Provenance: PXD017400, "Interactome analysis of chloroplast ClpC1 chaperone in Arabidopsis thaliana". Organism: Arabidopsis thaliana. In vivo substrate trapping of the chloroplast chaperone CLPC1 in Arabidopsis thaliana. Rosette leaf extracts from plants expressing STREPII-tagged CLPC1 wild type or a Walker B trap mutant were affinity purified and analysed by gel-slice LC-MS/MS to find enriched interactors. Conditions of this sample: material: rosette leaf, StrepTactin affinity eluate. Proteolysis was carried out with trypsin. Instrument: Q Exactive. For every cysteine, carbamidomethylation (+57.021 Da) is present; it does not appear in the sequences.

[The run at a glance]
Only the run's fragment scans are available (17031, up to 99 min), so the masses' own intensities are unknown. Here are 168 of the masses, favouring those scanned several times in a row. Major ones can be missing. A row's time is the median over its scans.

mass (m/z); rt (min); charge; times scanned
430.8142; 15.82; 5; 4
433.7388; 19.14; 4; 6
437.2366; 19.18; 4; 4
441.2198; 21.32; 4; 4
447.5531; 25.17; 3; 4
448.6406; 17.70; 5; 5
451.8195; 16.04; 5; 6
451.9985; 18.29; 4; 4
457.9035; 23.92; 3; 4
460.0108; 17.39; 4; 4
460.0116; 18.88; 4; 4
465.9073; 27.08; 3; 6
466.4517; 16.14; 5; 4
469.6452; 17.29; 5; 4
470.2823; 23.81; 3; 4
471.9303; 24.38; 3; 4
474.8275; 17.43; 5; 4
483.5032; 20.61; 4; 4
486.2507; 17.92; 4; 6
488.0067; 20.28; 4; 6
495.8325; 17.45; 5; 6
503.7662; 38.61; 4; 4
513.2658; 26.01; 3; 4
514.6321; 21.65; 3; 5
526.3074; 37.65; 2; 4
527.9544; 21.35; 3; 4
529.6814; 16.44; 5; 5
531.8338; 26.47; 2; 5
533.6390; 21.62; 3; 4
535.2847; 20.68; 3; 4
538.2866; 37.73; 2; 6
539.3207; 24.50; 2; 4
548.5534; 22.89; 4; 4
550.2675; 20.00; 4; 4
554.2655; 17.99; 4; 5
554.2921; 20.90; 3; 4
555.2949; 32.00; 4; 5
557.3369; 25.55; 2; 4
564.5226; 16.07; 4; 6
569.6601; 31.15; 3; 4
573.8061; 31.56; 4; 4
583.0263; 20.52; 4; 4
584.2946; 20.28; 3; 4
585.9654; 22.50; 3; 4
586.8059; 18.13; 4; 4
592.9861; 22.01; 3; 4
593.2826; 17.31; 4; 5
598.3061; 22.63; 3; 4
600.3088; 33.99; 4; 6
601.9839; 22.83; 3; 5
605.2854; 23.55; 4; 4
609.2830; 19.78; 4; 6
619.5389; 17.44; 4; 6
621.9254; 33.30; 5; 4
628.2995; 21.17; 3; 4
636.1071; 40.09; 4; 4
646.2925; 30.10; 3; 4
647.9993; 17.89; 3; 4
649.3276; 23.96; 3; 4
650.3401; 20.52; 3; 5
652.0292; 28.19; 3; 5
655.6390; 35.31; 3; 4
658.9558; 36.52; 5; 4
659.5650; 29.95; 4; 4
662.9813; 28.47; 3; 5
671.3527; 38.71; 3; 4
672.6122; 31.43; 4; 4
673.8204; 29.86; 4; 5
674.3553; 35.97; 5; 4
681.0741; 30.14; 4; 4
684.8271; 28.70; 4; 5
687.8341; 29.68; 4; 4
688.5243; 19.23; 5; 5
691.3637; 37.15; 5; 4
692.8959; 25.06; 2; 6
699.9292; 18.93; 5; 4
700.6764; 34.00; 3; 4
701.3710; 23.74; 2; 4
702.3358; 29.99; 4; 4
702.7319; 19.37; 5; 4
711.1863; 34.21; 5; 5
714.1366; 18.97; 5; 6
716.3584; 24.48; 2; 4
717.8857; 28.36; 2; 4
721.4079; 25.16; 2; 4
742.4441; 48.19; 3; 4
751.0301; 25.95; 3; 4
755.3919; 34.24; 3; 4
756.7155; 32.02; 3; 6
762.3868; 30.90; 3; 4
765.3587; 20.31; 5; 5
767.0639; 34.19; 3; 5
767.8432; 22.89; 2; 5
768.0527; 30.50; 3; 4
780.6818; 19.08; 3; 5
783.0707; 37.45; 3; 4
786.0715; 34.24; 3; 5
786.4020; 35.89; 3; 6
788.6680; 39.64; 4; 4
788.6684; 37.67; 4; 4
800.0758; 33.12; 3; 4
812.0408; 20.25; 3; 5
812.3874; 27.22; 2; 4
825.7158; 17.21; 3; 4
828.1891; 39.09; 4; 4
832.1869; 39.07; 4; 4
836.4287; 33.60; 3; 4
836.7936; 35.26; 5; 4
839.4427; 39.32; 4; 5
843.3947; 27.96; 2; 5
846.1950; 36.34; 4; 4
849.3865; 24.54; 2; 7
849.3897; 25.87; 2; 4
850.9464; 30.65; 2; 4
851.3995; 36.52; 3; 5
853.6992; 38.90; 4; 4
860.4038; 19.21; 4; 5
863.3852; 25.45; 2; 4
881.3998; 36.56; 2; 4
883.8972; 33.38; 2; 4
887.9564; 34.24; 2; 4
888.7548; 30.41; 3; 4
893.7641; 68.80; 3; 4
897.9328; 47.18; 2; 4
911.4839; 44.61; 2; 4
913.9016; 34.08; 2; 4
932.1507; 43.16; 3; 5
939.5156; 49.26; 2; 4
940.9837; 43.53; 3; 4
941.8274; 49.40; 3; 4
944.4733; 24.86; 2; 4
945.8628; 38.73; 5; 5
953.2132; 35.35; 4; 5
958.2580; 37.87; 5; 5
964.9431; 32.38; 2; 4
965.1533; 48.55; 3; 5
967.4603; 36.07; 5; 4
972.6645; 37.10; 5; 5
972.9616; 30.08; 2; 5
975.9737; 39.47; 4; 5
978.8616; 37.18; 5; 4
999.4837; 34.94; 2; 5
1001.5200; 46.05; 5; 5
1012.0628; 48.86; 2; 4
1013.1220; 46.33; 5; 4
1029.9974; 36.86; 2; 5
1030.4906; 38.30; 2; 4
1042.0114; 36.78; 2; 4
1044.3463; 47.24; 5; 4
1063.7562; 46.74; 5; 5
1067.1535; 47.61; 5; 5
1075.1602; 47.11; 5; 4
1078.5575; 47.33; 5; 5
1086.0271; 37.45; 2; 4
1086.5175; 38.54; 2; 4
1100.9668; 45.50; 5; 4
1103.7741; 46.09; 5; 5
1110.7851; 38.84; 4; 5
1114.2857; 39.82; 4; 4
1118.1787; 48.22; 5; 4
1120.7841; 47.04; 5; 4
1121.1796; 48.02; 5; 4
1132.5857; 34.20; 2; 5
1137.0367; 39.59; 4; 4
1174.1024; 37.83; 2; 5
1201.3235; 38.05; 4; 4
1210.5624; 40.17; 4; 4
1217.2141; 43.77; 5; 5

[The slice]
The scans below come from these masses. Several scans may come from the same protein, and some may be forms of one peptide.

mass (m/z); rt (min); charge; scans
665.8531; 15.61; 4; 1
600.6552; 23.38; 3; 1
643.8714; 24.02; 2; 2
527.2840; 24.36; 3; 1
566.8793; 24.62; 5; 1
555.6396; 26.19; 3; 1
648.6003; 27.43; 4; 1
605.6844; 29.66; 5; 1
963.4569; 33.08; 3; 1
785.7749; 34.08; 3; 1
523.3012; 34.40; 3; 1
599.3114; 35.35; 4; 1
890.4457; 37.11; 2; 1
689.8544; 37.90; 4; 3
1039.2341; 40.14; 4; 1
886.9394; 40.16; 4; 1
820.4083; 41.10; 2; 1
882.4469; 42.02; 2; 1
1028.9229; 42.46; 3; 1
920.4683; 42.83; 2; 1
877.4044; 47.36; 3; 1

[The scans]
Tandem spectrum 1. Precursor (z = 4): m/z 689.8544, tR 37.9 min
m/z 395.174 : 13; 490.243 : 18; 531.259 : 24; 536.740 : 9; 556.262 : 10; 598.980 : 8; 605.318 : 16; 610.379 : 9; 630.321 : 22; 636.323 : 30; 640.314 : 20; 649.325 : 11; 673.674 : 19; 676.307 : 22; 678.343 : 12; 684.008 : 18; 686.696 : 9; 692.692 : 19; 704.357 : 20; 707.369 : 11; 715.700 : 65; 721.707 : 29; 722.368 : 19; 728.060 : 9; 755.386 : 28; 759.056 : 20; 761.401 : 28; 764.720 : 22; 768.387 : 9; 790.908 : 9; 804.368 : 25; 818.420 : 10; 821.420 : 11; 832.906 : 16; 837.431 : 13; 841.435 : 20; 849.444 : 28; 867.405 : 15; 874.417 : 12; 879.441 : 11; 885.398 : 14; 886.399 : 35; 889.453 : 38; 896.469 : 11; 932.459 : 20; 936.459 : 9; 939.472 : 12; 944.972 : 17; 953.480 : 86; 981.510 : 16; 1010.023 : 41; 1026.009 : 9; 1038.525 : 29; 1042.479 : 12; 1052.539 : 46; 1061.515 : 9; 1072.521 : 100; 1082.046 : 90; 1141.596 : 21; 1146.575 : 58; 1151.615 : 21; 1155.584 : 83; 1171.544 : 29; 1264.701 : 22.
Proposed peptide: WAHPIPFPETGCVLVATEKLDGYR
Estimated probability: 90%
Assignments:
- b5, 605.32
- y14 2+, 790.91
- y15-NH3 2+, 832.91
- y15 2+, 841.44
- b7, 849.44
- b16-H2O 2+, 879.44
- y8, 981.51
- y9, 1052.54
- y10, 1151.62
- y11, 1264.70

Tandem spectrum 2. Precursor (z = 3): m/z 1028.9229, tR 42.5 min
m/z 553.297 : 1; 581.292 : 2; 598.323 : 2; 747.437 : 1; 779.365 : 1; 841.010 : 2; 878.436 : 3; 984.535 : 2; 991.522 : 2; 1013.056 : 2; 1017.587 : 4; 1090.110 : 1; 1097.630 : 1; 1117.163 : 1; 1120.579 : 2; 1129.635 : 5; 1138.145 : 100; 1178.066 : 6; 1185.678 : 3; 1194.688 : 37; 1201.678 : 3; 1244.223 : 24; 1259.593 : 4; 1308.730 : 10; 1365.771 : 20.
Proposed peptide: AVALNEVLPGSPTILVLGNEGTGLRPLVER
Estimated probability: 60%
Assignments:
- int PGSPTI, 553.30
- b6-NH3, 581.29
- b6, 598.32
- y19 2+, 1017.59
- y10, 1097.63
- y22-NH3 2+, 1129.64
- y22 2+, 1138.15
- y23-H2O 2+, 1185.68
- y23 2+, 1194.69
- y24 2+, 1244.22
- y25 2+, 1308.73
- y26 2+, 1365.77

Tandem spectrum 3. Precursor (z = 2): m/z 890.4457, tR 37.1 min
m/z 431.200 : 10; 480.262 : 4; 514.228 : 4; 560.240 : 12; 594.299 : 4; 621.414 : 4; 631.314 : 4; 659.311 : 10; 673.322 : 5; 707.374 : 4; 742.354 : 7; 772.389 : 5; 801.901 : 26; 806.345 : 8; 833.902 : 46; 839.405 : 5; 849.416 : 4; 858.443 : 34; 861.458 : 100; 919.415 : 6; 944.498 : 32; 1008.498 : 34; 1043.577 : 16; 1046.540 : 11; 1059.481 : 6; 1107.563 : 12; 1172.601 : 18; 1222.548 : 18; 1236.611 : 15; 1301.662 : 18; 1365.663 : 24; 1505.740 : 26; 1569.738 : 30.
Proposed peptide: IPGFEEVM[+15.9949]PGLNFGTR
Estimated probability: 99%
Assignments:
- y4, 480.26
- int PGFEE, 560.24
- y5, 594.30
- b6, 673.32
- y6, 707.37
- b7, 772.39
- y15-CH4SO 2+, 801.90
- y15 2+, 833.90
- parent-CH4SO 2+, 858.44
- y8, 861.46
- b8, 919.42
- y9-CH4SO, 944.50
- y9, 1008.50
- y10, 1107.56
- y11-CH4SO, 1172.60
- y11, 1236.61
- y12, 1365.66
- y14-CH4SO, 1505.74
- y14, 1569.74

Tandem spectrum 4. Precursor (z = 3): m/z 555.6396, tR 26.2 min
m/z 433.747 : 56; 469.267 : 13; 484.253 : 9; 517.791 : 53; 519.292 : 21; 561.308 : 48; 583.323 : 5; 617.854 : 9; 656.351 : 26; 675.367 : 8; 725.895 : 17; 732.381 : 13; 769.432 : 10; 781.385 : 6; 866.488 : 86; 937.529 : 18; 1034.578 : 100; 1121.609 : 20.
Proposed peptide: TITDLSPAPLHGSSLR
Estimated probability: 99%
Assignments:
- y8 2+, 433.75
- y9 2+, 469.27
- y10 2+, 517.79
- y5, 519.29
- y11 2+, 561.31
- y12 2+, 617.85
- y6, 656.35
- y13 2+, 675.37
- y14 2+, 725.90
- y7, 769.43
- y8, 866.49
- y9, 937.53
- y10, 1034.58
- y11, 1121.61

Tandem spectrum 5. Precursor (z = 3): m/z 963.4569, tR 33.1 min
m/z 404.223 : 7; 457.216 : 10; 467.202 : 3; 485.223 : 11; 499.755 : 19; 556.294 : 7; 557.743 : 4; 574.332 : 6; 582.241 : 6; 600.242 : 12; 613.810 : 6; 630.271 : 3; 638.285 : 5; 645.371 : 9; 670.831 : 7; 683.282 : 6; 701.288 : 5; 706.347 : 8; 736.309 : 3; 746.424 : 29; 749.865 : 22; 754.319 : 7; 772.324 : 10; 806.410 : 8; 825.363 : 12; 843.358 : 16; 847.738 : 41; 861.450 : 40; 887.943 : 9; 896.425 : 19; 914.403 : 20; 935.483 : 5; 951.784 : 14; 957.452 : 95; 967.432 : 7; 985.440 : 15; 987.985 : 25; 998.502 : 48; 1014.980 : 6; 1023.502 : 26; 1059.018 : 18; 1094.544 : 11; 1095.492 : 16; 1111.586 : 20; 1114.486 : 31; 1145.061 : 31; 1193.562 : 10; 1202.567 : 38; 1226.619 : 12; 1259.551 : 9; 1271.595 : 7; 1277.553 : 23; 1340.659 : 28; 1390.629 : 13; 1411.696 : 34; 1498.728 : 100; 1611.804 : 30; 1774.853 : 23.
Proposed peptide: EAFHDTAAAAEYISANDLHDTAAVASAR
Estimated probability: 99%
Assignments:
- y4, 404.22
- b4-H2O, 467.20
- b4, 485.22
- y10 2+, 499.76
- y11 2+, 556.29
- b11 2+, 557.74
- y6, 574.33
- b5-H2O, 582.24
- b5, 600.24
- y12 2+, 613.81
- b12-H2O 2+, 630.27
- y7, 645.37
- y13 2+, 670.83
- b6-H2O, 683.28
- b6, 701.29
- y14 2+, 706.35
- y8, 746.42
- y15 2+, 749.87
- b7-H2O, 754.32
- b7, 772.32
- y16 2+, 806.41
- b8-H2O, 825.36
- b8, 843.36
- y25 3+, 847.74
- y9, 861.45
- y17 2+, 887.94
- b9, 914.40
- parent-H2O 3+, 957.45
- b10-H2O, 967.43
- b10, 985.44
- y19 2+, 987.99
- y10, 998.50
- y20-NH3 2+, 1014.98
- y20 2+, 1023.50
- y21 2+, 1059.02
- y22 2+, 1094.54
- y11, 1111.59
- b11, 1114.49
- y23 2+, 1145.06
- y24-H2O 2+, 1193.56
- y24 2+, 1202.57
- y12, 1226.62
- b12-H2O, 1259.55
- b12, 1277.55
- y13, 1340.66
- b13, 1390.63
- y14, 1411.70
- y15, 1498.73
- y16, 1611.80
- y17, 1774.85

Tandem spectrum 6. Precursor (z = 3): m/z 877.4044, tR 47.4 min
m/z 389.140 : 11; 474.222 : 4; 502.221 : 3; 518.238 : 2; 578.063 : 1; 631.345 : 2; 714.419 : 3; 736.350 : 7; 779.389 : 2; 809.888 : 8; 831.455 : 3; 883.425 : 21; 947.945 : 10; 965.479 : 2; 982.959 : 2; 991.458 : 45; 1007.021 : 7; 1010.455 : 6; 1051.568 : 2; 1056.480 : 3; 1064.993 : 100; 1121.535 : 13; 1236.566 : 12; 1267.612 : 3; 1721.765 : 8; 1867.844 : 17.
Proposed peptide: SADDIFSEFFGFTRPSFGTGSDSR
Estimated probability: 90%
Assignments:
- a5, 474.22
- b5, 502.22
- y14 2+, 736.35
- y15 2+, 809.89
- y16 2+, 883.43
- y17 2+, 947.95
- y18-NH3 2+, 982.96
- y18 2+, 991.46
- y10, 1010.46
- y19-NH3 2+, 1056.48
- y19 2+, 1064.99
- y20 2+, 1121.54
- y22 2+, 1236.57
- y12, 1267.61

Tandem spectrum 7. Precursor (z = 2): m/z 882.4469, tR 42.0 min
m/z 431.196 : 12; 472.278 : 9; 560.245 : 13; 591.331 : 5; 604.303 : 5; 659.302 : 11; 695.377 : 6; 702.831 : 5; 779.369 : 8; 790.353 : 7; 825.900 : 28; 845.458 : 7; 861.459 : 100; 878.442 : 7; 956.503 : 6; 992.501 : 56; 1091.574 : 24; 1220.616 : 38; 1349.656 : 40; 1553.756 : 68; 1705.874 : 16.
Against scan 3, the neutral mass is about 16.00 Da lighter. Shared peaks include that scan's y8. Shifted by that mass: scan 3's y9 to 992.50, y10 to 1091.57, y11 to 1220.62, y12 to 1349.66, y14 to 1553.76.
Proposed peptide: IPGFEEVMPGLNFGTR
Estimated probability: 90%
Assignments:
- int PGFE, 431.20
- int PGFEEV, 659.30
- y15 2+, 825.90
- y8, 861.46
- y9, 992.50
- y10, 1091.57
- y11, 1220.62
- y12, 1349.66
- y14, 1553.76

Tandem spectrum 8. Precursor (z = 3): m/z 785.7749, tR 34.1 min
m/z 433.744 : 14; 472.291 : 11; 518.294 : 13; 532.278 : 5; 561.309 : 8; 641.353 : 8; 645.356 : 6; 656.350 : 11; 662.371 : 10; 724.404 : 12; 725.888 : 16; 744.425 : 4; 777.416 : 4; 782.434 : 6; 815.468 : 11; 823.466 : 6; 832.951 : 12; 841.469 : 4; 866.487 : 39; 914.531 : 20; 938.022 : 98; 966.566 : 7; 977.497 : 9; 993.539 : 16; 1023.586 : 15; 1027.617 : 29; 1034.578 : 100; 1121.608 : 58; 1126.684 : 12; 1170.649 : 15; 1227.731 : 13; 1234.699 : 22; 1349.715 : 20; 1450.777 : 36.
Relative to scan 4, the neutral mass is about 690.41 Da heavier. Shared peaks include scan 4's y6, y8, y8 2+, y10, y11 2+ and y14 2+.
Proposed peptide: LAPAQPLTITDLSPAPLHGSSLR
Estimated probability: 90%
Assignments:
- y8 2+, 433.74
- y11 2+, 561.31
- int PLTITD, 641.35
- y6, 656.35
- y21 3+, 724.40
- y14 2+, 725.89
- y15 2+, 782.43
- y16 2+, 832.95
- y8, 866.49
- y18 2+, 938.02
- y19-NH3 2+, 993.54
- y10, 1034.58
- b11, 1121.61
- b12, 1234.70
- y13, 1349.72
- y14, 1450.78

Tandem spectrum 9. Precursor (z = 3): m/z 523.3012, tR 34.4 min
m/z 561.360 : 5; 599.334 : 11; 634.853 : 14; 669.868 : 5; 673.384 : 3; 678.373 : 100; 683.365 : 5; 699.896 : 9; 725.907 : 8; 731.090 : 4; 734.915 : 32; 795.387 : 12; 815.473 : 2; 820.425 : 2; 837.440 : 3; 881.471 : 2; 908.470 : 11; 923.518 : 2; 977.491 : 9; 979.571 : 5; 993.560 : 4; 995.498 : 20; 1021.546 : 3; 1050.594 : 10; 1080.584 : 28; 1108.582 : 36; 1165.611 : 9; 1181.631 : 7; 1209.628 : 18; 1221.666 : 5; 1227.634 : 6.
Proposed peptide: VLSAFAFRDISLTK
Estimated probability: 99%
Assignments:
- y5, 561.36
- y10 2+, 599.33
- y11 2+, 634.85
- y12 2+, 678.37
- y13-H2O 2+, 725.91
- y13 2+, 734.92
- y9, 1050.59

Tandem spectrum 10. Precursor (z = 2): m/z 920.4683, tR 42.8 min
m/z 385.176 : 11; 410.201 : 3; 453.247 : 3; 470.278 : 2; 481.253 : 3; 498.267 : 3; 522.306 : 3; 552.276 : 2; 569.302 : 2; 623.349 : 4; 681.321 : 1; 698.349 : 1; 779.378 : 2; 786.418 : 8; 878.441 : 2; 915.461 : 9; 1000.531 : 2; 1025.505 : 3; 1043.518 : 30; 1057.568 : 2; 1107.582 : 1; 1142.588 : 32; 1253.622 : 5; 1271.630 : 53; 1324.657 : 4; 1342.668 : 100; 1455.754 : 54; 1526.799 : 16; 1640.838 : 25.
Proposed peptide: AQNALAEVQEYTSFLR
Estimated probability: 99%
Assignments:
- b5, 498.27
- y4, 522.31
- b6-NH3, 552.28
- b6, 569.30
- y5, 623.35
- b7-NH3, 681.32
- b7, 698.35
- y6, 786.42
- y7, 915.46
- y8-H2O, 1025.51
- y8, 1043.52
- y9, 1142.59
- y10-H2O, 1253.62
- y10, 1271.63
- y11-H2O, 1324.66
- y11, 1342.67
- y12, 1455.75
- y13, 1526.80
- y14, 1640.84

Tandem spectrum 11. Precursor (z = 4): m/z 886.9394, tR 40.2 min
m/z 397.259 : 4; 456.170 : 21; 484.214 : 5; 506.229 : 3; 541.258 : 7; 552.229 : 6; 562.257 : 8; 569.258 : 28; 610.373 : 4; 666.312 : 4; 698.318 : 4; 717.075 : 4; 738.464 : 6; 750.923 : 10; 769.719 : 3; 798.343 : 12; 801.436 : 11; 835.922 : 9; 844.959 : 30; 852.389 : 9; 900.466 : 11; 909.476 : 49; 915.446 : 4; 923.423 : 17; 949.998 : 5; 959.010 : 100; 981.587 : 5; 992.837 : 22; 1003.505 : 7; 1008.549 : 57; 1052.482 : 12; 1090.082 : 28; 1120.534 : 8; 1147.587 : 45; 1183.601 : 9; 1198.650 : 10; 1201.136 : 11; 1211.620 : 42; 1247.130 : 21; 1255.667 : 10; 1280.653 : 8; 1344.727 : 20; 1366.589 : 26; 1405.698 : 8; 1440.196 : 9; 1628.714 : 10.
Proposed peptide: NPEDIPWAEAGADYVVESTGVFTDKDKAAAHLK
Estimated probability: 99%
Assignments:
- y3, 397.26
- b4, 456.17
- b5-NH3, 552.23
- b5, 569.26
- y6, 610.37
- b6, 666.31
- y7, 738.46
- y14 2+, 750.92
- y15 2+, 801.44
- y16 2+, 844.96
- b7, 852.39
- y17-H2O 2+, 900.47
- y17 2+, 909.48
- b8, 923.42
- y18-H2O 2+, 950.00
- y18 2+, 959.01
- y9, 981.59
- y28 3+, 992.84
- y19 2+, 1008.55
- b9, 1052.48
- y20 2+, 1090.08
- y21 2+, 1147.59
- y23 2+, 1211.62
- y24 2+, 1247.13
- y12, 1344.73
- b13, 1366.59
- y27 2+, 1440.20
- b15, 1628.71

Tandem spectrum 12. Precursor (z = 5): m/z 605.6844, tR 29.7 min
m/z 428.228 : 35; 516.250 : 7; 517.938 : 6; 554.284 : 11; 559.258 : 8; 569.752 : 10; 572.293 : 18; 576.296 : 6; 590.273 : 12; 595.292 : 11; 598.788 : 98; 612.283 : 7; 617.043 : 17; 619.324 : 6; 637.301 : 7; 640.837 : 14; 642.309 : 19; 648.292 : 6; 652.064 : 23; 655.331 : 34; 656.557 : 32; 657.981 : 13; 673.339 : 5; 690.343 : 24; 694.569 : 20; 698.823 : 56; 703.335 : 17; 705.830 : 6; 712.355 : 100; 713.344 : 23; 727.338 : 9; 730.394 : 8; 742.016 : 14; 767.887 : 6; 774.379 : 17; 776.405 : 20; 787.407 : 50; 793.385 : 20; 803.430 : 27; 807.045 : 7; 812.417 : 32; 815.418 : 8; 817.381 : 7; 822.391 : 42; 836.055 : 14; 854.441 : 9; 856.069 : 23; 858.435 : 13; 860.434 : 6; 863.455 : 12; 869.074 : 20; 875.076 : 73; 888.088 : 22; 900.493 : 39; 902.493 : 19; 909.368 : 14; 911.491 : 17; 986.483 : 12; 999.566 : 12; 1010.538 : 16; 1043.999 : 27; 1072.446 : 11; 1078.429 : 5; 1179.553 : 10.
Proposed peptide: TNWGTSGPHDAGEYKNLPEDTEFFRR
Estimated probability: 99%
Assignments:
- y6 2+, 428.23
- y12 3+, 517.94
- y13 3+, 572.29
- y9-NH3 2+, 590.27
- y9 2+, 598.79
- y10 2+, 655.33
- y16 3+, 657.98
- y11-H2O 2+, 703.34
- y11 2+, 712.36
- y18 3+, 742.02
- y12-NH3 2+, 767.89
- y19 3+, 774.38
- y12 2+, 776.41
- y20 3+, 793.39
- y21 3+, 822.39
- y22 3+, 856.07
- y23 3+, 875.08
- y16 2+, 986.48
- y17 2+, 1044.00
- y9-NH3, 1179.55

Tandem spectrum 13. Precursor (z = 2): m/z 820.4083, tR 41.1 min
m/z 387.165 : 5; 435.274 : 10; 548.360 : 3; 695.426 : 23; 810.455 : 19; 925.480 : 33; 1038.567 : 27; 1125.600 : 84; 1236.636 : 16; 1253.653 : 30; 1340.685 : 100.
Proposed peptide: NGQSQSLDDFLFLR
Estimated probability: 99%
Assignments:
- b4, 387.17
- y3, 435.27
- y4, 548.36
- y5, 695.43
- y6, 810.46
- y7, 925.48
- y8, 1038.57
- y9, 1125.60
- y10-NH3, 1236.64
- y10, 1253.65
- y11, 1340.69

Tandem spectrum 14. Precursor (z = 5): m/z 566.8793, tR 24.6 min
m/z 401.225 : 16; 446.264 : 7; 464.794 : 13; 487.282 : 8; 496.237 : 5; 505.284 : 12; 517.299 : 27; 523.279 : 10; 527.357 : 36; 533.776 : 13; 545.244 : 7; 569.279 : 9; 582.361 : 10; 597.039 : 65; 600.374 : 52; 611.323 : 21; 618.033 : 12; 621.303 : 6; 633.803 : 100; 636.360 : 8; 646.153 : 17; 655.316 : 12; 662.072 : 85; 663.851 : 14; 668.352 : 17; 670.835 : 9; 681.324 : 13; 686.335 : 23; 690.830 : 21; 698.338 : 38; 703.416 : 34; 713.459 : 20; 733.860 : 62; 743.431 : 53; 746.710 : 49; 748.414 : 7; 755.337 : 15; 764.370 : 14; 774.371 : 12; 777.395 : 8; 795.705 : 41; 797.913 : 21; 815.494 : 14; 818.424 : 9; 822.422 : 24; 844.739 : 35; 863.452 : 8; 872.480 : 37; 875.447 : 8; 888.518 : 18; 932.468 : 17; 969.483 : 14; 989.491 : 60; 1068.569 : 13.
Proposed peptide: ANLFM[+15.9949]KEQEEKAEAEGHESEPIGLK
Estimated probability: 90%
Assignments:
- y5, 527.36
- y10 2+, 533.78
- y13 2+, 698.34
- y14 2+, 733.86
- y7, 743.43
- y20 3+, 746.71
- b13-NH3 2+, 774.37
- y21 3+, 795.71
- y15 2+, 797.91
- y22 3+, 844.74
- y8, 872.48

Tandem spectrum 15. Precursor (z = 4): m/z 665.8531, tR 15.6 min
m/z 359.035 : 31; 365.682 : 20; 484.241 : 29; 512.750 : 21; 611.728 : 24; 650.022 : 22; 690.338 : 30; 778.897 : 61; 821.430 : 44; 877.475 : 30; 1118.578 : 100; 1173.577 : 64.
Proposed peptide: AKPQPKEEPVSAPKPDATVAQNTEK
Estimated probability: 60%
Assignments:
- int PKEE, 484.24
- y6, 690.34
- y15 2+, 778.90
- b17-NH3 2+, 877.48
- y21 2+, 1118.58
- y11, 1173.58

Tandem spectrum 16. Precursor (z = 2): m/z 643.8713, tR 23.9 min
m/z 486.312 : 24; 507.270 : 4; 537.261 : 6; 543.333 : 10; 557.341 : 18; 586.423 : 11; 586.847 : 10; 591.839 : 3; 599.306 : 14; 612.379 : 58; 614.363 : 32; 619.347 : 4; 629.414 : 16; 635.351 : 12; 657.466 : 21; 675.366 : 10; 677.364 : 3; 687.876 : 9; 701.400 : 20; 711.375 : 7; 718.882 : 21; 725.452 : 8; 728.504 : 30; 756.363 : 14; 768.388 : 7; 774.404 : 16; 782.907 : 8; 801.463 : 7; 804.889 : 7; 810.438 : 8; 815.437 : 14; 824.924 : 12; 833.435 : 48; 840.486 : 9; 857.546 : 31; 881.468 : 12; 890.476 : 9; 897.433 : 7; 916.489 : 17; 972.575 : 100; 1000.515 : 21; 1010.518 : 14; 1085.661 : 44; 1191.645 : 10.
Proposed peptide: NSLDEAAVLVKK
Estimated probability: 99%
Assignments:
- y10 2+, 543.33
- y11 2+, 586.85
- parent-NH3 2+, 635.35
- y6, 657.47
- y7, 728.50
- y8, 857.55
- y9, 972.58
- y10, 1085.66

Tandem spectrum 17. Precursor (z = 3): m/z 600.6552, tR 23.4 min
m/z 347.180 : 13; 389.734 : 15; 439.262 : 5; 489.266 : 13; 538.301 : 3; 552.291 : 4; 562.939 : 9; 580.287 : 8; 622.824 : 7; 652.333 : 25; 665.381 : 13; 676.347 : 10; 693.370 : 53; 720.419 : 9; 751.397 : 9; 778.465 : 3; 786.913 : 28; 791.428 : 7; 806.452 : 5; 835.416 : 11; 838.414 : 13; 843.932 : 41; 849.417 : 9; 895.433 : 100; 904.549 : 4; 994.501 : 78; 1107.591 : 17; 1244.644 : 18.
Proposed peptide: INAKEHIVGWYSTGPK
Estimated probability: 99%
Assignments:
- y5, 489.27
- b5-H2O, 538.30
- y11 2+, 622.82
- y6, 652.33
- b6-NH3, 676.35
- b6, 693.37
- y13 2+, 751.40
- y14 2+, 786.91
- b7, 806.45
- y15-NH3 2+, 835.42
- y7, 838.41
- y15 2+, 843.93
- y8, 895.43
- y9, 994.50
- y10, 1107.59
- y11, 1244.64

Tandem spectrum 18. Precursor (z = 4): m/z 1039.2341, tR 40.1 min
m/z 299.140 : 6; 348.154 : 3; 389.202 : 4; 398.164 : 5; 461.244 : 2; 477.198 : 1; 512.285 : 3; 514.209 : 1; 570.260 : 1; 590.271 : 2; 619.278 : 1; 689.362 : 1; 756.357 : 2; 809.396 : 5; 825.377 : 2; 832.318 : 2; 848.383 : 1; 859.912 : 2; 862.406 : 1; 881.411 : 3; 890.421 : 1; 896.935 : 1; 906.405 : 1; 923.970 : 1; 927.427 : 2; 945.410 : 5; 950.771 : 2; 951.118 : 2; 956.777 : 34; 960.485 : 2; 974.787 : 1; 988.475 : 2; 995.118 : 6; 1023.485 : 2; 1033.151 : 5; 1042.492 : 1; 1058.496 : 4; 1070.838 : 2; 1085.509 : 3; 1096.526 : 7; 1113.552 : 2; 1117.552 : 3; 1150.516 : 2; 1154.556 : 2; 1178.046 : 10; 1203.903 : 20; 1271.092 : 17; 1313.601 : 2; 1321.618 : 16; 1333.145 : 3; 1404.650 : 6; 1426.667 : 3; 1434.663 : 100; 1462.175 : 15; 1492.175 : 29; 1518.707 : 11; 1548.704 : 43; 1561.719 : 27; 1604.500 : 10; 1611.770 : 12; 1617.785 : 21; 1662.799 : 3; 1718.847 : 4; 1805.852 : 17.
Proposed peptide: YYAAESM[+15.9949]LILDPETGEYSEEKTPSYGKDTLEDFFAK
Estimated probability: 90%
Assignments:
- a2, 299.14
- int PSY, 348.15
- b3, 398.16
- int SM[+15.9949]LI, 461.24
- y4, 512.29
- y6, 756.36
- y14 2+, 809.40
- b7, 832.32
- y15 2+, 859.91
- y23 3+, 881.41
- y16 2+, 923.97
- b8, 945.41
- y25 3+, 956.78
- y17 2+, 988.48
- y26 3+, 995.12
- b9, 1058.50
- y9, 1085.51
- y19 2+, 1096.53
- y20 2+, 1178.05
- y22 2+, 1271.09
- y23 2+, 1321.62
- y25 2+, 1434.66
- b26-H2O 2+, 1462.18
- y26 2+, 1492.18
- y27 2+, 1548.70
- y14, 1617.79
- y15, 1718.85

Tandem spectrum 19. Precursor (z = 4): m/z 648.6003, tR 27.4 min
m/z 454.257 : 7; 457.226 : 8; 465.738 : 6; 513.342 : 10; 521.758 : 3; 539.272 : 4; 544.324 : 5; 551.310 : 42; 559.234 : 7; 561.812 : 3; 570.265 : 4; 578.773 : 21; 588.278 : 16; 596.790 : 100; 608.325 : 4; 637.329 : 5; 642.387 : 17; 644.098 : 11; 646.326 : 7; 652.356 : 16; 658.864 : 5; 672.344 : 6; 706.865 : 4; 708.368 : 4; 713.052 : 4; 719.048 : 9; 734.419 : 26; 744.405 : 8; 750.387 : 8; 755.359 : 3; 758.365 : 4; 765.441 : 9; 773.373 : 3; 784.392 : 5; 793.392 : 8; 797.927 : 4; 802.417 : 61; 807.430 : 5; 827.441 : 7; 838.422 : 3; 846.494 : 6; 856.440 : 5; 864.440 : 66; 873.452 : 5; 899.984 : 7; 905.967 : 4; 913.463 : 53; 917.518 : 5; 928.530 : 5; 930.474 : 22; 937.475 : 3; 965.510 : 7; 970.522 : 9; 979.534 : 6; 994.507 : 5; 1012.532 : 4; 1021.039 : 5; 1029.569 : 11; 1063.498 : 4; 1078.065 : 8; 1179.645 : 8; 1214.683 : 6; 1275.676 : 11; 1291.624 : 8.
Proposed peptide: VISHPQALAQTEHSLDVLTPHAAR
Estimated probability: 99%
Assignments:
- y4, 454.26
- y5, 551.31
- parent-H2O 4+, 644.10
- y6, 652.36
- y12 2+, 658.86
- b13 2+, 706.87
- y20 3+, 719.05
- b14 2+, 750.39
- y7, 765.44
- b15-H2O 2+, 797.93
- b8, 846.49
- b16 2+, 864.44
- y16 2+, 873.45
- b9, 917.52
- y18 2+, 965.51
- b18 2+, 970.52
- y9, 979.53
- b19-NH3 2+, 1012.53
- b19 2+, 1021.04
- y20 2+, 1078.07
- y11, 1179.65
- b12, 1275.68

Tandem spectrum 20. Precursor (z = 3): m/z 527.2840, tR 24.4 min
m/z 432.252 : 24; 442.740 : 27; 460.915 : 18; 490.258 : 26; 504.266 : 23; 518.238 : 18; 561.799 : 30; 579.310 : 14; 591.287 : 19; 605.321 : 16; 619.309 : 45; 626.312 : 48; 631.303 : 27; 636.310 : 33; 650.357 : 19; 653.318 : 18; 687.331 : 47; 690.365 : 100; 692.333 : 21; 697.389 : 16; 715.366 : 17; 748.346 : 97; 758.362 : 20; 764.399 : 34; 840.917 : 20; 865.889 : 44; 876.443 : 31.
Proposed peptide: SLKEFVKEESEVR
Estimated probability: 99%
Assignments:
- y4, 490.26
- y9 2+, 561.80
- b5, 605.32
- y5, 619.31
- y10 2+, 626.31
- y11 2+, 690.37
- y6, 748.35
- y7, 876.44

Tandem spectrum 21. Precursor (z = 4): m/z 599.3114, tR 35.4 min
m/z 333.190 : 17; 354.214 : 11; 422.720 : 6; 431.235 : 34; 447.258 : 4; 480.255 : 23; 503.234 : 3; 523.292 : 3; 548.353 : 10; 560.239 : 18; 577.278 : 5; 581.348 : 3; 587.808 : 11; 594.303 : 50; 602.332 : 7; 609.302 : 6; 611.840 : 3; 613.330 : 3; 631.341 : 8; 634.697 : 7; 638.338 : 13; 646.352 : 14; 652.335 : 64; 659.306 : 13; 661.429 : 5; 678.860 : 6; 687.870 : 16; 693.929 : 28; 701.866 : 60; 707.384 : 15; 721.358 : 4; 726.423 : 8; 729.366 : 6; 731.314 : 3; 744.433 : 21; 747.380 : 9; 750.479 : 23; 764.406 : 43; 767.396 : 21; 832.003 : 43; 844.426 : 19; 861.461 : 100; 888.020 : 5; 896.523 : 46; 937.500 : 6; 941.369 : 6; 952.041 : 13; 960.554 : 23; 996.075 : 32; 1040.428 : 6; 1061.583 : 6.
Compared with scan 3, the neutral mass is about 614.34 Da heavier. The peaks in common include scan 3's y4, y5, y6 and y8.
Proposed peptide: TGDKTKIPGFEEVMPGLNFGTR
Estimated probability: 99%
Assignments:
- y3, 333.19
- y8-NH3 2+, 422.72
- y8 2+, 431.24
- y4, 480.26
- b10 2+, 523.29
- int PGFEE, 560.24
- y5-NH3, 577.28
- b11 2+, 587.81
- y5, 594.30
- b6-H2O, 613.33
- b6, 631.34
- b12 2+, 652.34
- int PGFEEV, 659.31
- b13 2+, 701.87
- y6, 707.38
- b7-H2O, 726.42
- b7, 744.43
- y7-NH3, 747.38
- y7, 764.41
- b14 2+, 767.40
- b16 2+, 844.43
- y8, 861.46
- y17-H2O 2+, 937.50

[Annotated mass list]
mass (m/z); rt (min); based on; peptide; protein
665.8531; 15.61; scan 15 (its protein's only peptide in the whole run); AKPQPKEEPVSAPKPDATVAQNTEK (uncertain); PPI1, if the peptide is right (rests on one peptide)
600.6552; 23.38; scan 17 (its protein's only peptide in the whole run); INAKEHIVGWYSTGPK; RPN8B (rests on one peptide)
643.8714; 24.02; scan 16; NSLDEAAVLVKK; F14M2.10
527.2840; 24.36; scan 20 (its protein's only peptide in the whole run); SLKEFVKEESEVR; CCDC93 coiled-coil domain-containing protein (A0A654FVA3) (rests on one peptide)
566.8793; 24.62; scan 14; ANLFM[+15.9949]KEQEEKAEAEGHESEPIGLK; F14M2.10
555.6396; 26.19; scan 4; TITDLSPAPLHGSSLR; ADT4
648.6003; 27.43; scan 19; VISHPQALAQTEHSLDVLTPHAAR; ADT4
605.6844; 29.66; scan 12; TNWGTSGPHDAGEYKNLPEDTEFFRR; BAM3
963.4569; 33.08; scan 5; EAFHDTAAAAEYISANDLHDTAAVASAR; ADT4
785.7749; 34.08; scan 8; LAPAQPLTITDLSPAPLHGSSLR; ADT4
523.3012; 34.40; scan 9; VLSAFAFRDISLTK; ADT4 (or a close relative)
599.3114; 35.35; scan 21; TGDKTKIPGFEEVMPGLNFGTR; F14M2.10
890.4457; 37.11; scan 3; IPGFEEVM[+15.9949]PGLNFGTR; F14M2.10
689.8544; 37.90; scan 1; WAHPIPFPETGCVLVATEKLDGYR; F14M2.10
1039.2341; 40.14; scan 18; YYAAESM[+15.9949]LILDPETGEYSEEKTPSYGKDTLEDFFAK; DVR
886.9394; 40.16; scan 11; NPEDIPWAEAGADYVVESTGVFTDKDKAAAHLK; GAPC1
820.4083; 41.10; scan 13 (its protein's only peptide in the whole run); NGQSQSLDDFLFLR; PAT1 (rests on one peptide)
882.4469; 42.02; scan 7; IPGFEEVMPGLNFGTR; F14M2.10
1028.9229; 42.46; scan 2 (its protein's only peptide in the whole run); AVALNEVLPGSPTILVLGNEGTGLRPLVER (uncertain); rRNA methyltransferase 1, mitochondrial (Q8W497), if the peptide is right (rests on one peptide)
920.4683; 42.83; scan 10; AQNALAEVQEYTSFLR; ADT4 (or a close relative)
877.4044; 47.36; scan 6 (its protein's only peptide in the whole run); SADDIFSEFFGFTRPSFGTGSDSR; hypothetical protein (A0A7G2F4B1) (rests on one peptide)

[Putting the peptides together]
- Scans 1, 3, 7, 14, 16 and 21: 5 peptides of F14M2.10 protein (F14M2.10, Q9LQ30). These scans cover residues 120-168 and 236-269 of its 341 residues.
- Scans 4, 5, 8, 9, 10 and 19: 6 peptides of Arogenate dehydratase 4, chloroplastic (ADT4, O22241). These scans cover residues 104-126, 223-274, 334-347 and 389-404 of its 424 residues. 2 of the peptides could also come from a close relative.